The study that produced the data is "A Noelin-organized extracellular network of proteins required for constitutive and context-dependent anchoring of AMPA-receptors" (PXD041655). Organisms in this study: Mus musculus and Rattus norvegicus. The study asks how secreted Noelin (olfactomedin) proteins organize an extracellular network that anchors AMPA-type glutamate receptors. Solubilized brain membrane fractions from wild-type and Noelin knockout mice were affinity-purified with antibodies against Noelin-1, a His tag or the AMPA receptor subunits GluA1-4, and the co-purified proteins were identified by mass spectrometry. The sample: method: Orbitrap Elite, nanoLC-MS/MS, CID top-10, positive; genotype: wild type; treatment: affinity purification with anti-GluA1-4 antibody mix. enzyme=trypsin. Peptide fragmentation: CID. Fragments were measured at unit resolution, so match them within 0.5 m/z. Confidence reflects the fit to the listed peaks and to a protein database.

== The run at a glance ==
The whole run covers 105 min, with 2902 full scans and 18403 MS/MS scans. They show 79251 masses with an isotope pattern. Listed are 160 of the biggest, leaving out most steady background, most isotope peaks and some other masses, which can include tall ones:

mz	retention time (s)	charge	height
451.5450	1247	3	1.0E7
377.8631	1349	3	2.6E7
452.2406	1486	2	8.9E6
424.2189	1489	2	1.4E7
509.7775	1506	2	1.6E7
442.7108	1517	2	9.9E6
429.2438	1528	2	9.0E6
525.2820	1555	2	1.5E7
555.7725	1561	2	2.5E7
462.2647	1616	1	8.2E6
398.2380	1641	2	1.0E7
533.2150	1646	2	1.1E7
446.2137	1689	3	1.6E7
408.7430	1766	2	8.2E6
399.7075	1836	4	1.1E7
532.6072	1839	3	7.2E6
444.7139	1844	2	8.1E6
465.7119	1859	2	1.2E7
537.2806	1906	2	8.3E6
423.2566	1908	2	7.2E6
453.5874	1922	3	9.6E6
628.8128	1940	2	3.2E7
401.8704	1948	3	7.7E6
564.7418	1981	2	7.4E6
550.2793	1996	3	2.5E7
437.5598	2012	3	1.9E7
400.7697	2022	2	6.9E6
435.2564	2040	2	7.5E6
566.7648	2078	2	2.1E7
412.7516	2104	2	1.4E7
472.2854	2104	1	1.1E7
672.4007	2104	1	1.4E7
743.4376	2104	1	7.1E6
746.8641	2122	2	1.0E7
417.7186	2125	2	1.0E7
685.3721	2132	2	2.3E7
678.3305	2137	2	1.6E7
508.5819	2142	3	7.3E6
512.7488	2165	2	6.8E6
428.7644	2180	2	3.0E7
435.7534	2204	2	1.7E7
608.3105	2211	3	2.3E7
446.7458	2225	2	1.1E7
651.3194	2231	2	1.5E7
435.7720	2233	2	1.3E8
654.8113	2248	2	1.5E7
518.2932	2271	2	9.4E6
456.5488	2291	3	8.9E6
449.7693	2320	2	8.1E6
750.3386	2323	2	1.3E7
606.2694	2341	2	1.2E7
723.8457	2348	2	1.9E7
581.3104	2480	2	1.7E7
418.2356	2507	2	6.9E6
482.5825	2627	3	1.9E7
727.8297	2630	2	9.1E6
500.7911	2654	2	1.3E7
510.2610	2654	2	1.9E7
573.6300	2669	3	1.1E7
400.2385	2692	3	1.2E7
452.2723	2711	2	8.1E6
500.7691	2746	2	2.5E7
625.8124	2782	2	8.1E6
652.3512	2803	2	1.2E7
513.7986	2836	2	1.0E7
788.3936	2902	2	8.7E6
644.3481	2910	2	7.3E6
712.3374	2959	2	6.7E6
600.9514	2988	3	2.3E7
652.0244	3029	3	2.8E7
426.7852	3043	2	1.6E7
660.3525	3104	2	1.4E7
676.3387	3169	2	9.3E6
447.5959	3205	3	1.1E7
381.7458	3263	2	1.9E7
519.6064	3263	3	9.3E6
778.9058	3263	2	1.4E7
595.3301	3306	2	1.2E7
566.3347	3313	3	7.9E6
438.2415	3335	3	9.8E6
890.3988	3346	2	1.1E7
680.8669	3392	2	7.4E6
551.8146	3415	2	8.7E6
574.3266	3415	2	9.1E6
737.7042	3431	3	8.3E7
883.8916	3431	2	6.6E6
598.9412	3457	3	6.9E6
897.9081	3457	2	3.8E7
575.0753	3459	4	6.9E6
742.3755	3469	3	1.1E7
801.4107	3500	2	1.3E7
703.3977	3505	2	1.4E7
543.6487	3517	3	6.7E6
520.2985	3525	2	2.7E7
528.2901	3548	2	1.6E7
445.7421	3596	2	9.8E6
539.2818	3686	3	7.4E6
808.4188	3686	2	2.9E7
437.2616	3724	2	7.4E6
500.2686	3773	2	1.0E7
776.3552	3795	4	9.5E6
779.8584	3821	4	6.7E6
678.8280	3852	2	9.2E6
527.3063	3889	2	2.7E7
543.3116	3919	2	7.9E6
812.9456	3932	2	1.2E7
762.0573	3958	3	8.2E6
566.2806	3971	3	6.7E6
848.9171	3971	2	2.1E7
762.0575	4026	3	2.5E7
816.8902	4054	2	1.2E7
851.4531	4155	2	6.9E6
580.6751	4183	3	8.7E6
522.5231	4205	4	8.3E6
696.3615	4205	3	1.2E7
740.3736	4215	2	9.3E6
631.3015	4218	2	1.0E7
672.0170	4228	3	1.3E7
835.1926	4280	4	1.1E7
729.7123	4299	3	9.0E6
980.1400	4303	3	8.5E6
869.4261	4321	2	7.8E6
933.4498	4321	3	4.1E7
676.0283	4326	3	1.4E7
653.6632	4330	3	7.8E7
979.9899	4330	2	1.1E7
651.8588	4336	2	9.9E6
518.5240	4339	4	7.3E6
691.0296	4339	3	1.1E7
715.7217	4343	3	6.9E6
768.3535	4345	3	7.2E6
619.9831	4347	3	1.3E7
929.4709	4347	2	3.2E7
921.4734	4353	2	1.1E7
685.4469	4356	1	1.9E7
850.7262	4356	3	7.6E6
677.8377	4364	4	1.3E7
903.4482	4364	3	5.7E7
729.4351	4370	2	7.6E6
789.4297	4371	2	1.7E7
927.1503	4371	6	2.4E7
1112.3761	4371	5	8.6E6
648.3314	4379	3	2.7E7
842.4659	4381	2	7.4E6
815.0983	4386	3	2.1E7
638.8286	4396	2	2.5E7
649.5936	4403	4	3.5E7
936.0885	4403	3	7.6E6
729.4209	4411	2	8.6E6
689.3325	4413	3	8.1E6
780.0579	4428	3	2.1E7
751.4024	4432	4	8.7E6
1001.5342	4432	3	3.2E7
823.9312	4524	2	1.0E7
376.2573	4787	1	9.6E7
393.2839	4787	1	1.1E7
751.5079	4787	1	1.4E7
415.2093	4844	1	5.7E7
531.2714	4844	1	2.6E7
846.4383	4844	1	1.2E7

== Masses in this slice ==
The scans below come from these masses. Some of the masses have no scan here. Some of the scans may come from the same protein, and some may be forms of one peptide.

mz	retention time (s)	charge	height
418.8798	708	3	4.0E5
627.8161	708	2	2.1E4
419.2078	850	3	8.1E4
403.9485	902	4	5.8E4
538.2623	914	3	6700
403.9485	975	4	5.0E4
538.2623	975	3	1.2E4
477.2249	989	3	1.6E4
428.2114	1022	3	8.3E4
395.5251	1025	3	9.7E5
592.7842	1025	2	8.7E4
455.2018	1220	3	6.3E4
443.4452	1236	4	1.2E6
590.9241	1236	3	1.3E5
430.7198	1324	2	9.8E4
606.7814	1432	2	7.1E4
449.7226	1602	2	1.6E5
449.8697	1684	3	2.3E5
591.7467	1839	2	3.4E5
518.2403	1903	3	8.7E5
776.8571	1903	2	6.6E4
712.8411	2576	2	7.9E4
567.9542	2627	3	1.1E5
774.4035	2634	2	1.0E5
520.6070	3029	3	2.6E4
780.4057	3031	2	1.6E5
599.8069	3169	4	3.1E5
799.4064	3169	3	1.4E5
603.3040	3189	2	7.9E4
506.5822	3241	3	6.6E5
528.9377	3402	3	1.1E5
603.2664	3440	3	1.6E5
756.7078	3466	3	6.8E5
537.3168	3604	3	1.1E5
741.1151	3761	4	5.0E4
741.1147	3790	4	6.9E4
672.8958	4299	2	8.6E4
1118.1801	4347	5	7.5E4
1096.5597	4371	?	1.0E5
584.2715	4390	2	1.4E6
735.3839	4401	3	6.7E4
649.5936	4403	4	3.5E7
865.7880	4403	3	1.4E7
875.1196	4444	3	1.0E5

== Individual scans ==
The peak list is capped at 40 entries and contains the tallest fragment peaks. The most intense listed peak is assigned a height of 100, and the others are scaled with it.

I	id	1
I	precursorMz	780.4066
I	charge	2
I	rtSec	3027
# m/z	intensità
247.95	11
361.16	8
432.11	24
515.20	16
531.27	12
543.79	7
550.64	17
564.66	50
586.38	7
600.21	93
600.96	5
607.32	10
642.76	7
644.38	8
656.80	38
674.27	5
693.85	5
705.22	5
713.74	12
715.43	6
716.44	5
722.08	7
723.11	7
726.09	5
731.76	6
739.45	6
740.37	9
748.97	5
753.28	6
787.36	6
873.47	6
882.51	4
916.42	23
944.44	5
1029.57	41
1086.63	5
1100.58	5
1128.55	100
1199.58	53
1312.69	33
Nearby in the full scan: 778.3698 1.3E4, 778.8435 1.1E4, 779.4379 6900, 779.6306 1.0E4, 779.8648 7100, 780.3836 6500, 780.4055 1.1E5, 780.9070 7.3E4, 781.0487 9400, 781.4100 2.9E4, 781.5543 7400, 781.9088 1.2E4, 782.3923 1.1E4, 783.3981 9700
Possible identities:
- AAIC(cam)SGKVEIVAIND: 99%
Peak annotations:
247.95,y2
361.16,y3
432.11,y4
531.27,y5
644.38,y6
787.36,b8
916.42,b9
1029.57,b10
515.20,b10²⁺
1128.55,b11
564.66,b11²⁺
1199.58,b12
600.21,b12²⁺
1312.69,b13
656.80,b13²⁺
713.74,b14²⁺
1100.58,a11

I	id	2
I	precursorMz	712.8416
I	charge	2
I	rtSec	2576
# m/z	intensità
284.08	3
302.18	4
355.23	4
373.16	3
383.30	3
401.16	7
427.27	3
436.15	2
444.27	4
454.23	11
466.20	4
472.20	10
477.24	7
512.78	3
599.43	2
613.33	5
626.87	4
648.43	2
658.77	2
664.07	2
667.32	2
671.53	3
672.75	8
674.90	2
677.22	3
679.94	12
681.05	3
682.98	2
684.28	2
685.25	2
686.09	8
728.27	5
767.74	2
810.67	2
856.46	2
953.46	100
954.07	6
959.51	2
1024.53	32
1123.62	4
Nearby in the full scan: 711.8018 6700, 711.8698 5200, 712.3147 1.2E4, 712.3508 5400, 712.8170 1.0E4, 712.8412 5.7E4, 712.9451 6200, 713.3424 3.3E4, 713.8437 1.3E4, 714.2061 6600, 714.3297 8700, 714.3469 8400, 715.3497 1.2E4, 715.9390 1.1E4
Possible identities:
- ATEVAPQDFYQR: 99%
Peak annotations:
466.20,y3
613.33,y4
728.27,y5
856.46,y6
953.46,y7
477.24,y7²⁺
1024.53,y8
512.78,y8²⁺
1123.62,y9
626.87,y10²⁺
302.18,b3
401.16,b4
472.20,b5
959.51,b9
284.08,b3-H2O
383.30,b4-H2O
454.23,b5-H2O
373.16,a4
444.27,a5

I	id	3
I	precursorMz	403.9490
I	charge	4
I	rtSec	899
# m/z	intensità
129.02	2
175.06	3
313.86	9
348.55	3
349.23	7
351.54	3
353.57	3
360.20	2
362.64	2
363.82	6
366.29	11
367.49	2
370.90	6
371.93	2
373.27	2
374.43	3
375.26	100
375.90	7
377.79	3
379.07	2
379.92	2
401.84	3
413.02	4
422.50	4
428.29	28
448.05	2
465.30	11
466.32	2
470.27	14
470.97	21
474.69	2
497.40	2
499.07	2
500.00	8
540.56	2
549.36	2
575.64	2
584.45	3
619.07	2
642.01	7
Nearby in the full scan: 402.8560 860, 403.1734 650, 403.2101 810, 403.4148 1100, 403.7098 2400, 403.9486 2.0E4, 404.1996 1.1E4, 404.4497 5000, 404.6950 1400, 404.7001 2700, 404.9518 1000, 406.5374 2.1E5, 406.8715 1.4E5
Possible identities:
- DSKDS(fo)LHANTANRR: 80%
Peak annotations:
366.29,y6²⁺
401.84,y7²⁺
470.27,y8²⁺
313.86,y8³⁺
584.45,y10²⁺
465.30,y12-H2O³⁺ or y12-NH3³⁺

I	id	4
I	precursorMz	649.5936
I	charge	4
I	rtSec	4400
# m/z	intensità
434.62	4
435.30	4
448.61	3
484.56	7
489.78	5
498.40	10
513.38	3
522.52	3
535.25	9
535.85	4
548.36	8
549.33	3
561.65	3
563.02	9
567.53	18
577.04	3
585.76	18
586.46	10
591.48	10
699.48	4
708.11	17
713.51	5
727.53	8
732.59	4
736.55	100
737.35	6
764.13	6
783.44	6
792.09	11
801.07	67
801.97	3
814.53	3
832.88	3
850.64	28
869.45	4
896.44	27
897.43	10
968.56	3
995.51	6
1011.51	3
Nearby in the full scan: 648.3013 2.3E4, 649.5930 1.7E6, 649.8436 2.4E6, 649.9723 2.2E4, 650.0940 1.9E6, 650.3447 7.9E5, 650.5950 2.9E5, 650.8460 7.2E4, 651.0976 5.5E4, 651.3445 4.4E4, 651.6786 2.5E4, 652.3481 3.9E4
Possible identities:
- VIHDNFGIVEGLMTTVHAITATQK: 99%
Peak annotations:
548.36,y5
869.45,y8
435.30,y8²⁺
968.56,y9
535.25,y10²⁺
585.76,y11²⁺
708.11,y13²⁺
736.55,y14²⁺
801.07,y15²⁺
850.64,y16²⁺
567.53,y16³⁺
783.44,b7
896.44,b8
995.51,b9
498.40,b9²⁺
563.02,b10²⁺
591.48,b11²⁺
713.51,b13²⁺
764.13,b14²⁺
814.53,b15²⁺
792.09,y15-H2O²⁺
549.33,y5 isotope
897.43,b8 isotope

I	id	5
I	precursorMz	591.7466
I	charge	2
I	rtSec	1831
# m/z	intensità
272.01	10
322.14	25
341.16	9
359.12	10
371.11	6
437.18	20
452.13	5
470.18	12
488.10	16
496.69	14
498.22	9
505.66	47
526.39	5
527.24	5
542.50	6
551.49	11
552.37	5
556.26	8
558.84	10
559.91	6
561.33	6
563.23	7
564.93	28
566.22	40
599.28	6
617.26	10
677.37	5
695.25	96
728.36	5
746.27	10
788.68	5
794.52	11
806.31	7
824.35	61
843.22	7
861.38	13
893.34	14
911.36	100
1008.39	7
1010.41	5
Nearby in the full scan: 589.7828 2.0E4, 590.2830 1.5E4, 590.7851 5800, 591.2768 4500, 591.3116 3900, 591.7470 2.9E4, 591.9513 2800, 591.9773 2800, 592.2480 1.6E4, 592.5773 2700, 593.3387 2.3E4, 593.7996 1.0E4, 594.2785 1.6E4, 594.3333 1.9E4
Possible identities:
- GDVSEEEDFR: 99%
Peak annotations:
322.14,y2
437.18,y3
566.22,y4
695.25,y5
824.35,y6
911.36,y7
1010.41,y8
505.66,y8²⁺
563.23,y9²⁺
272.01,b3
359.12,b4
488.10,b5
617.26,b6
746.27,b7
861.38,b8
1008.39,b9
677.37,y5-H2O
806.31,y6-H2O
893.34,y7-H2O
496.69,y8-H2O²⁺
341.16,b4-H2O
470.18,b5-H2O
599.28,b6-H2O
728.36,b7-H2O
843.22,b8-H2O

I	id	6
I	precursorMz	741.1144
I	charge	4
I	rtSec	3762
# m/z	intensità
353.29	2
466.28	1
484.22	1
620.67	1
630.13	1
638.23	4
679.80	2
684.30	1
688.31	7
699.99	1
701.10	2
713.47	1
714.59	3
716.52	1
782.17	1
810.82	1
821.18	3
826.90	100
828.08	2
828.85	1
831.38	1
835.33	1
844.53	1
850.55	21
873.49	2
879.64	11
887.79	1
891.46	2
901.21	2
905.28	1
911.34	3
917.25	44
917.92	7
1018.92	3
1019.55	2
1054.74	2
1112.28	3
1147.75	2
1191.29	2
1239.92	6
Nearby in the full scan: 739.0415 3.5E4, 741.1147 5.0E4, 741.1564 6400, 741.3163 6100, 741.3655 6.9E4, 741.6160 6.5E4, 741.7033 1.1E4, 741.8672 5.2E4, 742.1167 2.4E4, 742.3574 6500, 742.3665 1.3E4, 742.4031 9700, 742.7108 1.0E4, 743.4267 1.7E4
Possible identities:
- VIISAPSADAPMFVMGVNHEKYDNS(fo)LK: 65%
- VIISAPSADAPMFVMGVNHEK(fo)YDNSLK: 20%
Peak annotations for the leading candidate:
638.23,y10²⁺
1018.92,y17²⁺
679.80,y17³⁺
1054.74,y18²⁺
1112.28,y19²⁺
1147.75,y20²⁺
1191.29,y21²⁺
1239.92,y22²⁺
826.90,y22³⁺
850.55,y23³⁺
879.64,y24³⁺
917.25,y25³⁺

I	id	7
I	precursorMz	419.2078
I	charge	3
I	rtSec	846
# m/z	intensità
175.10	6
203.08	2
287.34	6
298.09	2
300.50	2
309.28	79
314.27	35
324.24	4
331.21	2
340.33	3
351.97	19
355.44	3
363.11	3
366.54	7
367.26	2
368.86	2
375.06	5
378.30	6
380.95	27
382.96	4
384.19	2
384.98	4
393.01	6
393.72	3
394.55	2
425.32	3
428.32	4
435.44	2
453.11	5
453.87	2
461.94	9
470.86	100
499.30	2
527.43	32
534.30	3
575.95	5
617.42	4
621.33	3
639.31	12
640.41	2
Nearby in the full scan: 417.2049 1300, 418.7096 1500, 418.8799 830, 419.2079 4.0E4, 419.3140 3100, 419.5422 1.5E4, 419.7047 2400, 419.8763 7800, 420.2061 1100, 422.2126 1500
Possible identities:
- DSLHAN(deam)TANRR: 98%
Peak annotations:
331.21,y2
617.42,y5
309.28,y5²⁺
470.86,y8²⁺
527.43,y9²⁺
351.97,y9³⁺
380.95,y10³⁺
203.08,b2
453.11,b4
639.31,b6
461.94,y8-H2O²⁺
314.27,y8³⁺ or y2-NH3
640.41,b6 isotope

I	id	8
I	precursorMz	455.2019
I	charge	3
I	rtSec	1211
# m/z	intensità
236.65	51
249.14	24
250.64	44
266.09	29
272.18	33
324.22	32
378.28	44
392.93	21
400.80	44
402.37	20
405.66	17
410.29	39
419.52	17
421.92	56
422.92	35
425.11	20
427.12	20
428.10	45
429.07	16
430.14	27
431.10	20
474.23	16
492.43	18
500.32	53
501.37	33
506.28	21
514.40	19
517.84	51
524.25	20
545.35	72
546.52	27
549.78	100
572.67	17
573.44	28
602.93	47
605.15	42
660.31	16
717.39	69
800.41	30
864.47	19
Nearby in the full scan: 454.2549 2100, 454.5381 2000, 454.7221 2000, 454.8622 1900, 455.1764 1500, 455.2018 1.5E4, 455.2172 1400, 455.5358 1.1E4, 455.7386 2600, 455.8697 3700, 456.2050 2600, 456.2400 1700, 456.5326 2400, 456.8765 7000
Possible identities:
- HQPHM(ox)GDSWPR: 99%
Peak annotations:
272.18,y2
545.35,y4
660.31,y5
717.39,y6
864.47,y7
549.78,y9²⁺
266.09,b2
500.32,b4
250.64,b4²⁺
324.22,b5²⁺
410.29,b7²⁺
492.43,y8-H2O²⁺
249.14,b2-NH3
546.52,y4 isotope

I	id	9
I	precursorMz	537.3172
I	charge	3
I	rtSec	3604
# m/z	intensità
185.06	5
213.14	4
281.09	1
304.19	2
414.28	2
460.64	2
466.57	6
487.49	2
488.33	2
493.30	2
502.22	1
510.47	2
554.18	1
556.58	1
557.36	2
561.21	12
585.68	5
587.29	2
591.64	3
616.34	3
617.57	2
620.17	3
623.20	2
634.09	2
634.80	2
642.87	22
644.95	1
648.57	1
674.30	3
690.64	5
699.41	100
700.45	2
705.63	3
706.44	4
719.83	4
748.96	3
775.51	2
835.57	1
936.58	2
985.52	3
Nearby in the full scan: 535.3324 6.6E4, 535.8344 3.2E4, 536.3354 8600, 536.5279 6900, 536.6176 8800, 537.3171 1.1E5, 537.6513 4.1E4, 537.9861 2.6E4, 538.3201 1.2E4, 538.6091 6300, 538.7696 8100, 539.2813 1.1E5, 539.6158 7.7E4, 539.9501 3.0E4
Possible identities:
- LVINGKPITIFQE(-h2o)R: 75%
Peak annotations:
414.28,y3
561.21,y4
674.30,y5
985.52,y8
585.68,y10²⁺
642.87,y11²⁺
699.41,y12²⁺
748.96,y13²⁺
213.14,b2
835.57,b8
936.58,b9
185.06,a2

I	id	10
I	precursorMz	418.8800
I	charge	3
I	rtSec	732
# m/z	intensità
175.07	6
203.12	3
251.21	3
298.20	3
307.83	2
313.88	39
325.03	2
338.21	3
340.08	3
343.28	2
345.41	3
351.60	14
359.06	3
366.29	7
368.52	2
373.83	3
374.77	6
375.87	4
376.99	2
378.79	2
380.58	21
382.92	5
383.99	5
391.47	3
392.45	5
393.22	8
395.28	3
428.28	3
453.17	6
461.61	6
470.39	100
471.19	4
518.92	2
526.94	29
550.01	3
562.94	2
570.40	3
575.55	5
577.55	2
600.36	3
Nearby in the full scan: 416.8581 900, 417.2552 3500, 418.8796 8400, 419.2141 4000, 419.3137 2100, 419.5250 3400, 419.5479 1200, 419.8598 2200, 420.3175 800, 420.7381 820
Against scan 7, this peptide measures about 0.98 Da lighter. The peaks in common include scan 7's b2, b4, y8²⁺, y9²⁺, y9³⁺ and y10³⁺.
Possible identities:
- DSLHANTANRR: 99%
Peak annotations:
470.39,y8²⁺
313.88,y8³⁺
526.94,y9²⁺
351.60,y9³⁺
380.58,y10³⁺
203.12,b2
453.17,b4

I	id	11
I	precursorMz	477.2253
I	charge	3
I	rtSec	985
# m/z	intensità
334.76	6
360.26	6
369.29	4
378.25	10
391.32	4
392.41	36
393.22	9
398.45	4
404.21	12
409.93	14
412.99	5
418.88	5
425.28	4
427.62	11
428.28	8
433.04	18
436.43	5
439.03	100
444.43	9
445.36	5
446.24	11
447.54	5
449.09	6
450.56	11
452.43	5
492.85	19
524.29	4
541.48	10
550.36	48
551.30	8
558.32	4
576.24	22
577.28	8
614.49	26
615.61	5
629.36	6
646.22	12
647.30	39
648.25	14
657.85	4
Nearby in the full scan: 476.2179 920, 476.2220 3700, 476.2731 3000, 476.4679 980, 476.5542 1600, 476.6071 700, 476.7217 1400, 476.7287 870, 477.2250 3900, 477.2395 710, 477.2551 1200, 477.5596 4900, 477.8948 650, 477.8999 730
Possible identities:
- DSKDSLHAN(deam)TANR: 60%
- DSKDSLHANTAN(deam)R: 35%
Peak annotations for the leading candidate:
360.26,y3
576.24,y5
647.30,y6
492.85,y9²⁺
550.36,y10²⁺
614.49,y11²⁺
657.85,y12²⁺
439.03,y12³⁺
446.24,b4
646.22,b6
392.41,b7²⁺
427.62,b8²⁺
577.28,y5 isotope
648.25,y6 isotope

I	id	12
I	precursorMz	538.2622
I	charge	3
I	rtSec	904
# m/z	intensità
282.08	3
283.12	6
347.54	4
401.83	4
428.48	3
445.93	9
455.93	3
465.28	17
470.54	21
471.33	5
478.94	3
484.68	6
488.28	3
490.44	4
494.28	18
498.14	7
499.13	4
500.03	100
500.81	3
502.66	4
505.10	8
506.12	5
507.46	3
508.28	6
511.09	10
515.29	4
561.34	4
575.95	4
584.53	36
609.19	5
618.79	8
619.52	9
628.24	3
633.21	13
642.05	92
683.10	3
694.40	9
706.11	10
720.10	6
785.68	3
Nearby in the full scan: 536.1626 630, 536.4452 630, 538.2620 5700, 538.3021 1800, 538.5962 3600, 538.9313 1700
Compared with scan 10, this peptide measures about 358.15 Da heavier. Recurring here: scan 10's y8²⁺. Shifted by that mass, divided by the ion's charge: that scan's b2 to 561.34 (b5 here), y9²⁺ to 706.11 (y12²⁺ here), y10³⁺ to 500.03 (y13³⁺ here).
Possible identities:
- DSKDS(fo)LHANTANRR: 80%
- DSKDSLHANT(fo)ANRR: 5%
Peak annotations for the leading candidate:
401.83,y7²⁺
470.54,y8²⁺
584.53,y10²⁺
706.11,y12²⁺
500.03,y13³⁺
561.34,b5
642.05,y11²⁺ or b12²⁺

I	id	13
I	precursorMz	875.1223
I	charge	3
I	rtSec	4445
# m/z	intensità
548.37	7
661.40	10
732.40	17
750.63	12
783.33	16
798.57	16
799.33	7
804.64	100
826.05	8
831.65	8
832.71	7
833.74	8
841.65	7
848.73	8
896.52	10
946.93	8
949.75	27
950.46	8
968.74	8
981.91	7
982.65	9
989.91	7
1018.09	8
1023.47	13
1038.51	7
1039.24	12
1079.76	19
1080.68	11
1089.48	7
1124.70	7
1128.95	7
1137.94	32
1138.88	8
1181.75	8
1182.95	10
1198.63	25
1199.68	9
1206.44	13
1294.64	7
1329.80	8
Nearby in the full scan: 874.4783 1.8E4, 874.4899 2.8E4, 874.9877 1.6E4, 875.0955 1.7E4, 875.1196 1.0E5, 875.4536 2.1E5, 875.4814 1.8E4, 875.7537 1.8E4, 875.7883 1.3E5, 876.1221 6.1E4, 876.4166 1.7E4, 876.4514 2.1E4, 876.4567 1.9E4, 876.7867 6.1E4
Possible identities:
- VIHDNFGIVEGLMTT(fo)VHAITATQK: 45%
- VIHDNFGIVEGLMT(fo)TVHAITATQK: 40%
Peak annotations for the leading candidate:
548.37,y5
661.40,y6
732.40,y7
968.74,y9
1198.63,y11
1329.80,y12
750.63,y14²⁺
949.75,y18²⁺
1023.47,y19²⁺
1137.94,y21²⁺
1206.44,y22²⁺
804.64,y22³⁺
783.33,b7
896.52,b8
1181.75,b11
1294.64,b12
981.91,b18²⁺
1038.51,b19²⁺
950.46,y9-H2O
1199.68,y11 isotope

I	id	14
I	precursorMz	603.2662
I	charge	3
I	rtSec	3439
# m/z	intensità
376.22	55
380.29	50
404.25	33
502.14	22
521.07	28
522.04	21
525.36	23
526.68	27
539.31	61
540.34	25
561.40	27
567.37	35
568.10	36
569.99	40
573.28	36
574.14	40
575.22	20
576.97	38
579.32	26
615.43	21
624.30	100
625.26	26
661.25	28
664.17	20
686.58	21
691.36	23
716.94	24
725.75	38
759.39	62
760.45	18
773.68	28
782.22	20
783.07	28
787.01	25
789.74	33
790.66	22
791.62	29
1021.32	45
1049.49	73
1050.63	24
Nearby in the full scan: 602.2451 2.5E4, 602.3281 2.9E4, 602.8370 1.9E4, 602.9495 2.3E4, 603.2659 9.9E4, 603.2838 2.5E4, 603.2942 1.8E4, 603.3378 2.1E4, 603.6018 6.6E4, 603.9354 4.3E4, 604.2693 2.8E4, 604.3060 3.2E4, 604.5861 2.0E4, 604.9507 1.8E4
Possible identities:
- LIS(fo)WYDNEYGYSNR: 20%
- (fo)-LISWYDNEYGYSNR: 20%
Peak annotations for the leading candidate:
376.22,y3
539.31,y4
759.39,y6
380.29,y6²⁺
502.14,y8²⁺
791.62,y12²⁺
691.36,b5
1049.49,b8
525.36,b8²⁺
716.94,b11²⁺
579.32,y5-NH3
540.34,y4 isotope
1050.63,b8 isotope

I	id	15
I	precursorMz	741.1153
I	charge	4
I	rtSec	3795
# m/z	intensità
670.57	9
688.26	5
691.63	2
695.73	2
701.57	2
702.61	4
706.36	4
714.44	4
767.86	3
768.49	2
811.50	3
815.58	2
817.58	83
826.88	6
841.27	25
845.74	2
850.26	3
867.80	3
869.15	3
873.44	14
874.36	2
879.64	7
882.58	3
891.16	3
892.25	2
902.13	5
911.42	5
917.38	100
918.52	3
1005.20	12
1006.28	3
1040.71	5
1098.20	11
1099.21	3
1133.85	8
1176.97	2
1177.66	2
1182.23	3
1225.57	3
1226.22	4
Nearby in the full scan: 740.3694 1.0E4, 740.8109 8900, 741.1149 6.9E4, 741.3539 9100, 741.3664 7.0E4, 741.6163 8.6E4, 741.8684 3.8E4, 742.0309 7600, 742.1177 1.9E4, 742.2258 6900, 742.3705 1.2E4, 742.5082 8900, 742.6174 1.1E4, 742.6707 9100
Possible identities:
- VIIS(fo)APSADAPMFVMGVNHEKYDNSLK: 40%
- (fo)-VIISAPSADAPMFVMGVNHEKYDNSLK: 35%
- VIISAPS(fo)ADAPMFVMGVNHEKYDNSLK: 5%
Peak annotations for the leading candidate:
767.86,y13²⁺
817.58,y14²⁺
891.16,y15²⁺
1005.20,y17²⁺
670.57,y17³⁺
1040.71,y18²⁺
1098.20,y19²⁺
1133.85,y20²⁺
1176.97,y21²⁺
1225.57,y22²⁺
841.27,y23³⁺
917.38,y25³⁺
714.44,b14²⁺
873.44,y24-H2O³⁺

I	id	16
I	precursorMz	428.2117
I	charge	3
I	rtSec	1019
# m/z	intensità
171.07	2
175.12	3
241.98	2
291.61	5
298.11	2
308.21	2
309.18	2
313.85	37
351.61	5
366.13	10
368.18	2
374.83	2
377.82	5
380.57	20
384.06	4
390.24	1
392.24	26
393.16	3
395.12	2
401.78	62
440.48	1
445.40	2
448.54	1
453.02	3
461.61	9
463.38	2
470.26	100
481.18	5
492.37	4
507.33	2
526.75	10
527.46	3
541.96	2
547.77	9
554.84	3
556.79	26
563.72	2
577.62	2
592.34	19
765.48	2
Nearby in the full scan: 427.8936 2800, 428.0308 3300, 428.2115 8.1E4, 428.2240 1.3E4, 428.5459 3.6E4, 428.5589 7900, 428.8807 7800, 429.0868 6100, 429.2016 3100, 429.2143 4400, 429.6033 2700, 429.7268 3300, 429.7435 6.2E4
Possible identities:
- (fo)-DSLHANTANRR: 50%
- DS(fo)LHANTANRR: 40%
Peak annotations for the leading candidate:
175.12,y1
366.13,y6²⁺
401.78,y7²⁺
470.26,y8²⁺
313.85,y8³⁺
526.75,y9²⁺
351.61,y9³⁺
380.57,y10³⁺
481.18,b4
384.06,b7²⁺
554.84,b10²⁺
461.61,y8-H2O²⁺ or y8-NH3²⁺

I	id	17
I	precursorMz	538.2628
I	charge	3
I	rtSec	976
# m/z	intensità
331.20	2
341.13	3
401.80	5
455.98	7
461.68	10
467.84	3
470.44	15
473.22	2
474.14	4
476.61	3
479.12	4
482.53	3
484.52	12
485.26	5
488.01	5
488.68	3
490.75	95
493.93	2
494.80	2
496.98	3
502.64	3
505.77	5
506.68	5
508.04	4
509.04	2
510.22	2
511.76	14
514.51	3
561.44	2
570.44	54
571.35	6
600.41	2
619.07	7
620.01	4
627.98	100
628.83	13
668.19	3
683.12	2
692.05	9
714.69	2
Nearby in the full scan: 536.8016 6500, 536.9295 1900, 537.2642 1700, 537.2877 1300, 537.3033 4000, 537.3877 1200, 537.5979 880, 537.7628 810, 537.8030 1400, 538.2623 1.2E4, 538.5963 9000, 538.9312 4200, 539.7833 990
Possible identities:
- (fo)-DSKDSLHANTANRR: 50%
- DS(fo)KDSLHANTANRR: 35%
Peak annotations for the leading candidate:
470.44,y8²⁺
570.44,y10²⁺
627.98,y11²⁺
692.05,y12²⁺
490.75,y13³⁺
474.14,b4

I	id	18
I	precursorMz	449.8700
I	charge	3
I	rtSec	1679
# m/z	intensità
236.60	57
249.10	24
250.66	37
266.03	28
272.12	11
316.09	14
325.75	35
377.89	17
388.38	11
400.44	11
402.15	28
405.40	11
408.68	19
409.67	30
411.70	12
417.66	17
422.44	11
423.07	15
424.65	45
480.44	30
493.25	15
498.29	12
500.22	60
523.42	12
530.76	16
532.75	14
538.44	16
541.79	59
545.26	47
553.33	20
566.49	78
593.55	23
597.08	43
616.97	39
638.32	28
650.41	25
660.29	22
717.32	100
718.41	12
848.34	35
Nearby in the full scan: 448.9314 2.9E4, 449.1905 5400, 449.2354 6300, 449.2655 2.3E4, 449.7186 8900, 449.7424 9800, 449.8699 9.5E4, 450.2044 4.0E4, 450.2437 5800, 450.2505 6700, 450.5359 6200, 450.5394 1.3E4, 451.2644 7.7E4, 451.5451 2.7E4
Against scan 8, this peptide measures about 16.00 Da lighter. The peaks in common include that scan's b2, b4, b4²⁺, y2, y4, y5 and y6. Shifted by that mass, divided by the ion's charge: that scan's b5²⁺ to 316.09, b7²⁺ to 402.15, y7 to 848.34, y9²⁺ to 541.79.
Possible identities:
- HQPHMGDSWPR: 99%
Peak annotations:
272.12,y2
545.26,y4
660.29,y5
717.32,y6
848.34,y7
424.65,y7²⁺
493.25,y8²⁺
541.79,y9²⁺
266.03,b2
500.22,b4
250.66,b4²⁺
316.09,b5²⁺
402.15,b7²⁺
532.75,y9-H2O²⁺
249.10,b2-NH3
718.41,y6 isotope

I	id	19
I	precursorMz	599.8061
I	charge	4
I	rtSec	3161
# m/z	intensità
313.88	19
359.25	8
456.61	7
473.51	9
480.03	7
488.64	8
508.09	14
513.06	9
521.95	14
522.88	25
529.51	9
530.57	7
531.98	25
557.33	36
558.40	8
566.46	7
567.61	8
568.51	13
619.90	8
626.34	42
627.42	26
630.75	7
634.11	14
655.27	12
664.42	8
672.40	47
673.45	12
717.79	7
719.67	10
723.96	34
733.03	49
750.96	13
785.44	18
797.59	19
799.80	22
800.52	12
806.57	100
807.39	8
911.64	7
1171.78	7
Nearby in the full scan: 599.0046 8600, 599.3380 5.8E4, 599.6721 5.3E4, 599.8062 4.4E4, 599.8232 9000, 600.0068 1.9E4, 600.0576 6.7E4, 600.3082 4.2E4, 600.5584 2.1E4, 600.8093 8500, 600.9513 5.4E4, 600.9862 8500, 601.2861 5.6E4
Possible identities:
- KVFEQGYREEPTFIDPEAIK: 90%
Peak annotations:
557.33,y5
672.40,y6
785.44,y7
630.75,y11²⁺
634.11,b10²⁺
733.03,b12²⁺
806.57,b13²⁺
655.27,y6-NH3
797.59,b13-H2O²⁺
911.64,b15-H2O²⁺
723.96,y18³⁺ or b12-H2O²⁺
750.96,b19³⁺ or y19-H2O³⁺
558.40,y5 isotope
673.45,y6 isotope

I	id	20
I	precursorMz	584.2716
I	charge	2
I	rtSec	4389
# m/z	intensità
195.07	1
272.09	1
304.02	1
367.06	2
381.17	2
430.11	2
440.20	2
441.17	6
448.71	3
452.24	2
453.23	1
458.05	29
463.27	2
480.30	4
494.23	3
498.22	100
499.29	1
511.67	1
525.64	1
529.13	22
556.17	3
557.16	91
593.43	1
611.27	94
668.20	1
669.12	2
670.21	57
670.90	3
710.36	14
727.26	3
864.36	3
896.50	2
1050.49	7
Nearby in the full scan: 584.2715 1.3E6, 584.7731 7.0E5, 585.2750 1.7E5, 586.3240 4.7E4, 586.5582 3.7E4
Possible identities:
- (pyro)-QC(cam)WVLGHWV: 99%
Peak annotations:
498.22,y4
611.27,y5
710.36,y6
896.50,y7
448.71,y7²⁺
458.05,b3
557.16,b4
670.21,b5
727.26,b6
864.36,b7
1050.49,b8
430.11,a3
529.13,a4 or y8²⁺
499.29,y4 isotope

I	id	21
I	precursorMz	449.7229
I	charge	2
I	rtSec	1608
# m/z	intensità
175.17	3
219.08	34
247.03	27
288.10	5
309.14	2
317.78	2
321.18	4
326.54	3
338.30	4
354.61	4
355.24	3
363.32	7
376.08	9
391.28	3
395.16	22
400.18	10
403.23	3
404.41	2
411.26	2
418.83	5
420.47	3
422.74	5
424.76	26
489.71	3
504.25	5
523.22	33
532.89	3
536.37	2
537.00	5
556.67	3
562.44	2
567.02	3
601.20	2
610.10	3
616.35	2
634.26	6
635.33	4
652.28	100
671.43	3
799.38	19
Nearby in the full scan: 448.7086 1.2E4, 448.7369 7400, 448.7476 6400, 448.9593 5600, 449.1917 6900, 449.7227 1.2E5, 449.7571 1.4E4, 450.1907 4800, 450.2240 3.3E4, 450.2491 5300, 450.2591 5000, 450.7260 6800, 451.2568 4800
Possible identities:
- VFEQGYR: 99%
Peak annotations:
175.17,y1
395.16,y3
523.22,y4
652.28,y5
799.38,y6
400.18,y6²⁺
247.03,b2
376.08,b3
504.25,b4
321.18,y2-NH3
634.26,y5-H2O
219.08,a2

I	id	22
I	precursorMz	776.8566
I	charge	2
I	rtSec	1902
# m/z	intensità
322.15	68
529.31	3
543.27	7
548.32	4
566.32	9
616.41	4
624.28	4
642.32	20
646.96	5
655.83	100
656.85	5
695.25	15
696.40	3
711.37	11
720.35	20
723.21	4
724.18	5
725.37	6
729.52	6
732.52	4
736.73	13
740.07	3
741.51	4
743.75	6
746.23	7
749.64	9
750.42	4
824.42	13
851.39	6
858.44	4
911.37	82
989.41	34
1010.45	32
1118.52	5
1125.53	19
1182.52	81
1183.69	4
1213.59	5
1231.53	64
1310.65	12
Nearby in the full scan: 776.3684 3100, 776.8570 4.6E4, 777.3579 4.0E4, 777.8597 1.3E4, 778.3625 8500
Compared with scan 5, this peptide measures about 370.22 Da heavier. Recurring here: that scan's y2, y4, y5, y6, y7 and y8. Moved by the same mass: that scan's b3 to 642.32 (b6 here), b4 to 729.52 (b7 here), b5 to 858.44 (b8 here), b8 to 1231.53 (b11 here).
Possible identities:
- IEKGDVSEEEDFR: 99%
Peak annotations:
322.15,y2
566.32,y4
695.25,y5
824.42,y6
911.37,y7
1010.45,y8
1125.53,y9
1182.52,y10
1310.65,y11
655.83,y11²⁺
720.35,y12²⁺
543.27,b5
642.32,b6
729.52,b7
858.44,b8
1231.53,b11
616.41,b11²⁺
548.32,y4-H2O
646.96,y11-H2O²⁺
624.28,b6-H2O
711.37,b7-H2O
1213.59,b11-H2O
696.40,y5 isotope
1183.69,y10 isotope

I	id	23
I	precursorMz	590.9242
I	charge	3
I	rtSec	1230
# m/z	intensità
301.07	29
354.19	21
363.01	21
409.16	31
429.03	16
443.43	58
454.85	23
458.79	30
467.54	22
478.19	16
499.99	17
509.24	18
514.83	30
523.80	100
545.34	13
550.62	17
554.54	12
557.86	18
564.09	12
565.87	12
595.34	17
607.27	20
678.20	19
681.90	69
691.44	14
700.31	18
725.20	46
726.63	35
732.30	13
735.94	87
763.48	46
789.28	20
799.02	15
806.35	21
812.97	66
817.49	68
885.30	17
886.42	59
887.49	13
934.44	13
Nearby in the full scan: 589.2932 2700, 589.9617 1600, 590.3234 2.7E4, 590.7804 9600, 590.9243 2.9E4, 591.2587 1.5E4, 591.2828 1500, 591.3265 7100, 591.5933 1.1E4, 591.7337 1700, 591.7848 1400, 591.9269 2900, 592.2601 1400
Possible identities:
- HYAHTDC(cam)PGHADYVK: 99%
Peak annotations:
409.16,y3
595.34,y5
732.30,y6
789.28,y7
886.42,y8
523.80,y9²⁺
700.31,y12²⁺
735.94,y13²⁺
817.49,y14²⁺
545.34,y14³⁺
301.07,b2
509.24,b4
725.20,b6
363.01,b6²⁺
885.30,b7
681.90,b12²⁺
763.48,b13²⁺
812.97,b14²⁺
443.43,b7²⁺ or y8²⁺
887.49,y8 isotope

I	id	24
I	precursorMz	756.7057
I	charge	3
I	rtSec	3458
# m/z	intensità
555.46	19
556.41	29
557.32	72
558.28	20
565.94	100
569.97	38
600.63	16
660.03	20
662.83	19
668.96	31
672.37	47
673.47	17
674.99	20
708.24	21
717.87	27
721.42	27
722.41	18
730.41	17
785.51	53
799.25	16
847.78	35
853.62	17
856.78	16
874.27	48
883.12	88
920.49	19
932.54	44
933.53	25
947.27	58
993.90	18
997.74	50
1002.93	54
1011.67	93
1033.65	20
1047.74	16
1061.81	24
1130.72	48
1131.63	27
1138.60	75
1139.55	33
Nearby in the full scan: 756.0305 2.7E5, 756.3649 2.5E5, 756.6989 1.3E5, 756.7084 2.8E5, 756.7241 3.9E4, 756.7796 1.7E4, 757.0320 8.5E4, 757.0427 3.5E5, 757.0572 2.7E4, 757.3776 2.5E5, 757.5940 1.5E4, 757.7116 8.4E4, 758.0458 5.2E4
Relative to scan 19, this peptide measures about 128.10 Da lighter. Recurring here: scan 19's y5, y6 and y7. Shifted by that mass, divided by the ion's charge: scan 19's b10²⁺ to 569.97 (b9²⁺ here), b12²⁺ to 668.96 (b11²⁺ here).
Possible identities:
- VFEQGYREEPTFIDPEAIK: 99%
Peak annotations:
557.32,y5
672.37,y6
785.51,y7
932.54,y8
1033.65,y9
1130.72,y10
565.94,y10²⁺
883.12,y15²⁺
947.27,y16²⁺
1011.67,y17²⁺
674.99,y17³⁺
1138.60,b9
569.97,b9²⁺
668.96,b11²⁺
799.25,b13²⁺
856.78,b14²⁺
1061.81,b18²⁺
660.03,b11-H2O²⁺
558.28,y5 isotope
673.47,y6 isotope
933.53,y8 isotope
1131.63,y10 isotope
1139.55,b9 isotope

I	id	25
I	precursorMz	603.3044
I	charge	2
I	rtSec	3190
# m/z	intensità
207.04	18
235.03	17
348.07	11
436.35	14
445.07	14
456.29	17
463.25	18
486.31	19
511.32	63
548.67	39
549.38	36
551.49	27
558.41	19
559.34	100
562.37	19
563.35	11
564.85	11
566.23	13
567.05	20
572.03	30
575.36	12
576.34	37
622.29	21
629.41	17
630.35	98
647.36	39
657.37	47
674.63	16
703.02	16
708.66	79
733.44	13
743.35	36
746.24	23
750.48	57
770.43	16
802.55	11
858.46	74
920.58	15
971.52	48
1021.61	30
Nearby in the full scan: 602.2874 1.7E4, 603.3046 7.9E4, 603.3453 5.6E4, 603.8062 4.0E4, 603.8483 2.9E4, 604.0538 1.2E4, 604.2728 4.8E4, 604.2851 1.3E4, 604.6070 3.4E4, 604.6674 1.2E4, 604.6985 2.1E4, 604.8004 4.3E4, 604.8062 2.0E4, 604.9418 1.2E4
Possible identities:
- SFIDLAPAS(fo)EK: 85%
Peak annotations:
559.34,y5
630.35,y6
743.35,y7
858.46,y8
971.52,y9
486.31,y9²⁺
235.03,b2
348.07,b3
463.25,b4
576.34,b5
647.36,b6
558.41,b5-H2O
629.41,b6-H2O
207.04,a2

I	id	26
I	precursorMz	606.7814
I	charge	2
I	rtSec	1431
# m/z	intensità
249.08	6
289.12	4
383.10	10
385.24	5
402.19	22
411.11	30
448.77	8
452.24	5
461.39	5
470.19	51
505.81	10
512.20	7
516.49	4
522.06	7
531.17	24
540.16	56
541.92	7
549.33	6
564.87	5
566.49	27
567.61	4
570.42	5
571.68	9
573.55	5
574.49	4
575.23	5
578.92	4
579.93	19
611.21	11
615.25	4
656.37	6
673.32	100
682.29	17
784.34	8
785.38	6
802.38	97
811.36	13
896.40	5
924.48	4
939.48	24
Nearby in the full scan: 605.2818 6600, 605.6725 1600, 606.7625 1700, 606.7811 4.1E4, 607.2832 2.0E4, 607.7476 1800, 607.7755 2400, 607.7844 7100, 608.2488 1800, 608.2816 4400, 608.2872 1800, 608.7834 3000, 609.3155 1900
Possible identities:
- (fo)-SSAHEAAELNR: 65%
- S(fo)SAHEAAELNR: 20%
Peak annotations for the leading candidate:
289.12,y2
402.19,y3
531.17,y4
673.32,y6
802.38,y7
939.48,y8
470.19,y8²⁺
505.81,y9²⁺
549.33,y10²⁺
411.11,b4
540.16,b5
611.21,b6
682.29,b7
811.36,b8
924.48,b9
385.24,y3-NH3
656.37,y6-NH3
784.34,y7-H2O
383.10,a4
512.20,a5
896.40,a9

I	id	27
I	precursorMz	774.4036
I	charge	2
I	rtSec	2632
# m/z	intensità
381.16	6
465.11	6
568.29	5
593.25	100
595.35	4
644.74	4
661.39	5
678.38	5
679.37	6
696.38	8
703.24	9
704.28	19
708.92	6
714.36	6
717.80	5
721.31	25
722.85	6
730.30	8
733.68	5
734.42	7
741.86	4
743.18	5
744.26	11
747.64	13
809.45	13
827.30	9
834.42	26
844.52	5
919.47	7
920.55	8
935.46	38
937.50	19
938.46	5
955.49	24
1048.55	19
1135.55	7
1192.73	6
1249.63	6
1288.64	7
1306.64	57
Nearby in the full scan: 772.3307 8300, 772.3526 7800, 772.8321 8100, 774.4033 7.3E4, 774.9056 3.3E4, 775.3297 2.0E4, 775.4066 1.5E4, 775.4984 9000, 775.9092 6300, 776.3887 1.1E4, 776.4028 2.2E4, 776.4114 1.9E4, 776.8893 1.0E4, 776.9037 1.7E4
Possible identities:
- LQGGGSLTLQPDYAK: 99%
Peak annotations:
381.16,y3
593.25,y5
721.31,y6
834.42,y7
935.46,y8
1048.55,y9
1135.55,y10
568.29,y10²⁺
1192.73,y11
1249.63,y12
1306.64,y13
717.80,y14²⁺
714.36,b8
827.30,b9
955.49,b10
703.24,y6-H2O
704.28,y6-NH3
1288.64,y13-H2O
708.92,y14-H2O²⁺
595.35,b7-H2O
696.38,b8-H2O
809.45,b9-H2O
937.50,b10-H2O

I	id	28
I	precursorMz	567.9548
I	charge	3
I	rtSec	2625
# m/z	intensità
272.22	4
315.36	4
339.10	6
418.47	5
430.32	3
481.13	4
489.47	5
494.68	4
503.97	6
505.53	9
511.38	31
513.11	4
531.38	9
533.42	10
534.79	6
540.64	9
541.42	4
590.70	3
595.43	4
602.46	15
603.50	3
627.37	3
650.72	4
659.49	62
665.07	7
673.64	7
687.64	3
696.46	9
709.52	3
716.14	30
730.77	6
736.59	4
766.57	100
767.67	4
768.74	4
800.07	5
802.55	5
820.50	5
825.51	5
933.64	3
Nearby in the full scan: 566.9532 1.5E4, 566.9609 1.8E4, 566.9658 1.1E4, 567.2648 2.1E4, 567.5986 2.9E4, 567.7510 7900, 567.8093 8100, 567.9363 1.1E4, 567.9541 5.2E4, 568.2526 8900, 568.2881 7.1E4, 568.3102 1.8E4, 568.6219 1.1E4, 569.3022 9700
Possible identities:
- GITINAAHVEYS(fo)TAAR: 80%
- GITINAAHVEYST(fo)AAR: 10%
Peak annotations for the leading candidate:
418.47,y4
533.42,y5
696.46,y6
825.51,y7
531.38,y9²⁺
602.46,y11²⁺
659.49,y12²⁺
716.14,y13²⁺
766.57,y14²⁺
511.38,y14³⁺
272.22,b3
503.97,b10²⁺
505.53,y14-H2O³⁺

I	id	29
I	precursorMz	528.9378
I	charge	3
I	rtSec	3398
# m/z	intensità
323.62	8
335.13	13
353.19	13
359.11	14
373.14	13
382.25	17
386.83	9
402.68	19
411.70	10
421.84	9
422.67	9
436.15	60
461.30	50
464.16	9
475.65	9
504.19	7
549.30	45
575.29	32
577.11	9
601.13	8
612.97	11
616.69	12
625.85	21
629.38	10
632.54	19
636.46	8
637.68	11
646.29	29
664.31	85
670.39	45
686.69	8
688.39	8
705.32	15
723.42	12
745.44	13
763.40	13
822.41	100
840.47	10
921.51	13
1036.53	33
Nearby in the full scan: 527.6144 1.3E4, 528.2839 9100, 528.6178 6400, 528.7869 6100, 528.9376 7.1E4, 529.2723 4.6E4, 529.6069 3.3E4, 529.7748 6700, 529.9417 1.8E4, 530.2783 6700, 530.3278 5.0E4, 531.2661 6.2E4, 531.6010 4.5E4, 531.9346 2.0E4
Possible identities:
- (fo)-VPTPNVSVVDLTC(cam)R: 70%
- VPT(fo)PNVSVVDLTC(cam)R: 10%
Peak annotations for the leading candidate:
335.13,y2
436.15,y3
549.30,y4
664.31,y5
763.40,y6
382.25,y6²⁺
475.65,y8²⁺
636.46,b6
723.42,b7
822.41,b8
411.70,b8²⁺
921.51,b9
461.30,b9²⁺
1036.53,b10
575.29,b11²⁺
625.85,b12²⁺
646.29,y5-H2O
323.62,y5-H2O²⁺
745.44,y6-H2O
705.32,b7-H2O
353.19,b7-H2O²⁺
402.68,b8-H2O²⁺

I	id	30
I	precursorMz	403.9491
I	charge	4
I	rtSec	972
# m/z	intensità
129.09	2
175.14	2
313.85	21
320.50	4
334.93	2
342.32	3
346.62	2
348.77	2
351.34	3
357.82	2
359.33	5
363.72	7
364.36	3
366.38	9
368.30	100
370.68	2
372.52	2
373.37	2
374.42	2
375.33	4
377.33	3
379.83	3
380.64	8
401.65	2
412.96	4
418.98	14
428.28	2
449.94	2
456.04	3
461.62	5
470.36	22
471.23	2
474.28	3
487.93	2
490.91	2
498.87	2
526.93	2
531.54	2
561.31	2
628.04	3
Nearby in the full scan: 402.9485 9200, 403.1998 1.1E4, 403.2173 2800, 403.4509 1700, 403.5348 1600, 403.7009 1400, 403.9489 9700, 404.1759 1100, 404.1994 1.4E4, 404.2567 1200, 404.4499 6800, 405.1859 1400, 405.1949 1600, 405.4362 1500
Against scan 10, the neutral mass is about 358.15 Da heavier. The peaks in common include that scan's y8²⁺, y8³⁺, y9²⁺ and y10³⁺.
Possible identities:
- (fo)-DSKDSLHANTANRR: 55%
- DS(fo)KDSLHANTANRR: 25%
- DSK(fo)DSLHANTANRR: 5%
Peak annotations for the leading candidate:
366.38,y6²⁺
470.36,y8²⁺
313.85,y8³⁺
526.93,y9²⁺
380.64,y10³⁺
628.04,y11²⁺
418.98,y11³⁺
359.33,b3
474.28,b4
498.87,b9²⁺

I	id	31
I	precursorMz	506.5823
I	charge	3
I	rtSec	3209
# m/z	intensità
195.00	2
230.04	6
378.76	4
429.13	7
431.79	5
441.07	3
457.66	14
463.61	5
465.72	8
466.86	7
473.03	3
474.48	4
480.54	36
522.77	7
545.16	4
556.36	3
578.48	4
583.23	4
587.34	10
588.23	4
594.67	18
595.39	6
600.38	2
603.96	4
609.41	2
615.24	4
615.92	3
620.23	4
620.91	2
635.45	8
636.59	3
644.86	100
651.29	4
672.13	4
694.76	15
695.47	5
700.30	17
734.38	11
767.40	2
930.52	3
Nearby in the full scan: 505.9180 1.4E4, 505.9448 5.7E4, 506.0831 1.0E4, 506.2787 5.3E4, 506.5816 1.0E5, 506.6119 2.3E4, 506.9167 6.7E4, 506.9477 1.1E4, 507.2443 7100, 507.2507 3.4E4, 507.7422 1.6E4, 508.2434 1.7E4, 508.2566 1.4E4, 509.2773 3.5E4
Possible identities: unidentified

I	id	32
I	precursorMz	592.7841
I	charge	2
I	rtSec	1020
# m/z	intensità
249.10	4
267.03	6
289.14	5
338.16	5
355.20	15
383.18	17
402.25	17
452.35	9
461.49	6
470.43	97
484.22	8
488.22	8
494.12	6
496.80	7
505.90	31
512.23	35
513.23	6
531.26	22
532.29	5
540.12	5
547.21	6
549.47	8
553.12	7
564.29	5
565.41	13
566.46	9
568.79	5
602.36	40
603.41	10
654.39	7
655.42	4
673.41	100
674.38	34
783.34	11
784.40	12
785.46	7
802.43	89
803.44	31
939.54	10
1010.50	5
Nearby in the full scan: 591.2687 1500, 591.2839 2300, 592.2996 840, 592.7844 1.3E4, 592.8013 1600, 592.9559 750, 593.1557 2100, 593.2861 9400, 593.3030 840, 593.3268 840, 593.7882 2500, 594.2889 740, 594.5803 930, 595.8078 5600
Possible identities:
- SSAHEAAELNR: 99%
Peak annotations:
289.14,y2
402.25,y3
531.26,y4
602.36,y5
673.41,y6
802.43,y7
939.54,y8
470.43,y8²⁺
549.47,y10²⁺
383.18,b4
512.23,b5
654.39,b7
783.34,b8
784.40,y7-H2O
355.20,a4
484.22,a5
505.90,y9²⁺ or b10²⁺
532.29,y4 isotope
603.41,y5 isotope
674.38,y6 isotope
803.44,y7 isotope

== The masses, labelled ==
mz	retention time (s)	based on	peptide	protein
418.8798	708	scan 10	DSLHANTANRR	Cacng2
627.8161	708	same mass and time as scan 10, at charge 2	DSLHANTANRR	Cacng2
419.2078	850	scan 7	DSLHAN(deam)TANRR	Cacng2
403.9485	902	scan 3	DSKDS(fo)LHANTANRR (uncertain)	Cacng2, if the peptide is right
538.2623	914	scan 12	DSKDS(fo)LHANTANRR (site uncertain)	Cacng2
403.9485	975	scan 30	(fo)-DSKDSLHANTANRR (site uncertain)	Cacng2
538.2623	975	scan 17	(fo)-DSKDSLHANTANRR (site uncertain)	Cacng2
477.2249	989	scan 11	DSKDSLHAN(deam)TANR (site uncertain)	Cacng2
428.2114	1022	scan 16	(fo)-DSLHANTANRR (site uncertain)	Cacng2
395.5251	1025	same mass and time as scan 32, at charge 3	SSAHEAAELNR	Gsg1l
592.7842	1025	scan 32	SSAHEAAELNR	Gsg1l
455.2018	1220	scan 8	HQPHM(ox)GDSWPR	Gsg1l
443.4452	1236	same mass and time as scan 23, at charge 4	HYAHTDC(cam)PGHADYVK	Tufm
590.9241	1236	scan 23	HYAHTDC(cam)PGHADYVK	Tufm
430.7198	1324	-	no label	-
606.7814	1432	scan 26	(fo)-SSAHEAAELNR (site uncertain)	Gsg1l
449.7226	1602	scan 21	VFEQGYR	Gsg1l
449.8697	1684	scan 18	HQPHMGDSWPR	Gsg1l
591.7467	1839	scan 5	GDVSEEEDFR	Gsg1l
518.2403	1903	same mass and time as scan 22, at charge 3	IEKGDVSEEEDFR	Gsg1l
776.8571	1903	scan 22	IEKGDVSEEEDFR	Gsg1l
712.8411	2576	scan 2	ATEVAPQDFYQR	Shisa8
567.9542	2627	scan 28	GITINAAHVEYS(fo)TAAR (site uncertain)	Tufm
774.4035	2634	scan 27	LQGGGSLTLQPDYAK	Shisa8
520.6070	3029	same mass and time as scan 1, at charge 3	AAIC(cam)SGKVEIVAIND	Gapdh
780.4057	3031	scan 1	AAIC(cam)SGKVEIVAIND	Gapdh
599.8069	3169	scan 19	KVFEQGYREEPTFIDPEAIK	Gsg1l
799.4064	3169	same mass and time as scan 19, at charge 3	KVFEQGYREEPTFIDPEAIK	Gsg1l
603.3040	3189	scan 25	SFIDLAPAS(fo)EK	Gsg1l
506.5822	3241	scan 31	no label	-
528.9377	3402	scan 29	(fo)-VPTPNVSVVDLTC(cam)R (uncertain)	Gapdh (or a close relative), if the peptide is right
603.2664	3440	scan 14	LIS(fo)WYDNEYGYSNR (only a guess)	Gapdh, if the peptide is right
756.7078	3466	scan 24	VFEQGYREEPTFIDPEAIK	Gsg1l
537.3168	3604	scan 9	LVINGKPITIFQE(-h2o)R (uncertain)	Gapdh, if the peptide is right
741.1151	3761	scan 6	VIISAPSADAPMFVMGVNHEKYDNS(fo)LK (site uncertain)	Gapdh
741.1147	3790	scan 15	VIIS(fo)APSADAPMFVMGVNHEKYDNSLK (site uncertain)	Gapdh
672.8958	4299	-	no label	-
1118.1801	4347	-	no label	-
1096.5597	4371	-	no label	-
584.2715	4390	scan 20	(pyro)-QC(cam)WVLGHWV	Gsg1l
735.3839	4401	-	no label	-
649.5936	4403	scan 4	VIHDNFGIVEGLMTTVHAITATQK	Gapdh
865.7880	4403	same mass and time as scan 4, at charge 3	VIHDNFGIVEGLMTTVHAITATQK	Gapdh
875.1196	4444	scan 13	VIHDNFGIVEGLMTT(fo)VHAITATQK (site uncertain)	Gapdh

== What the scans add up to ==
- Scans 1, 4, 6, 13 and 15: 3 peptides of Glyceraldehyde-3-phosphate dehydrogenase (Gapdh, P16858). These scans cover residues 19-33, 117-143 and 161-184 of its 333 residues. Scans 9, 14 and 29 may belong here too.
- Scans 2 and 27: 2 peptides of Protein shisa-8 (Shisa8, J3QNX5). These scans cover residues 242-256 and 267-278 of its 399 residues.
- Scans 5, 8, 18, 19, 20, 21, 22, 24, 25, 26 and 32: 9 peptides of Germ cell-specific gene 1-like protein (Gsg1l, D3Z7H4). These scans cover residues 112-122, 243-262, 268-280 and 292-322 of its 322 residues.
- Scans 7, 10, 11, 12, 16, 17 and 30: 3 peptides of Voltage-dependent calcium channel gamma-2 subunit (Cacng2, O88602). These scans cover residues 306-319 of its 323 residues. Scan 3 may belong here too.
- Scans 23 and 28: 2 peptides of Elongation factor Tu, mitochondrial (Tufm, Q8BFR5). These scans cover residues 105-135 of its 452 residues.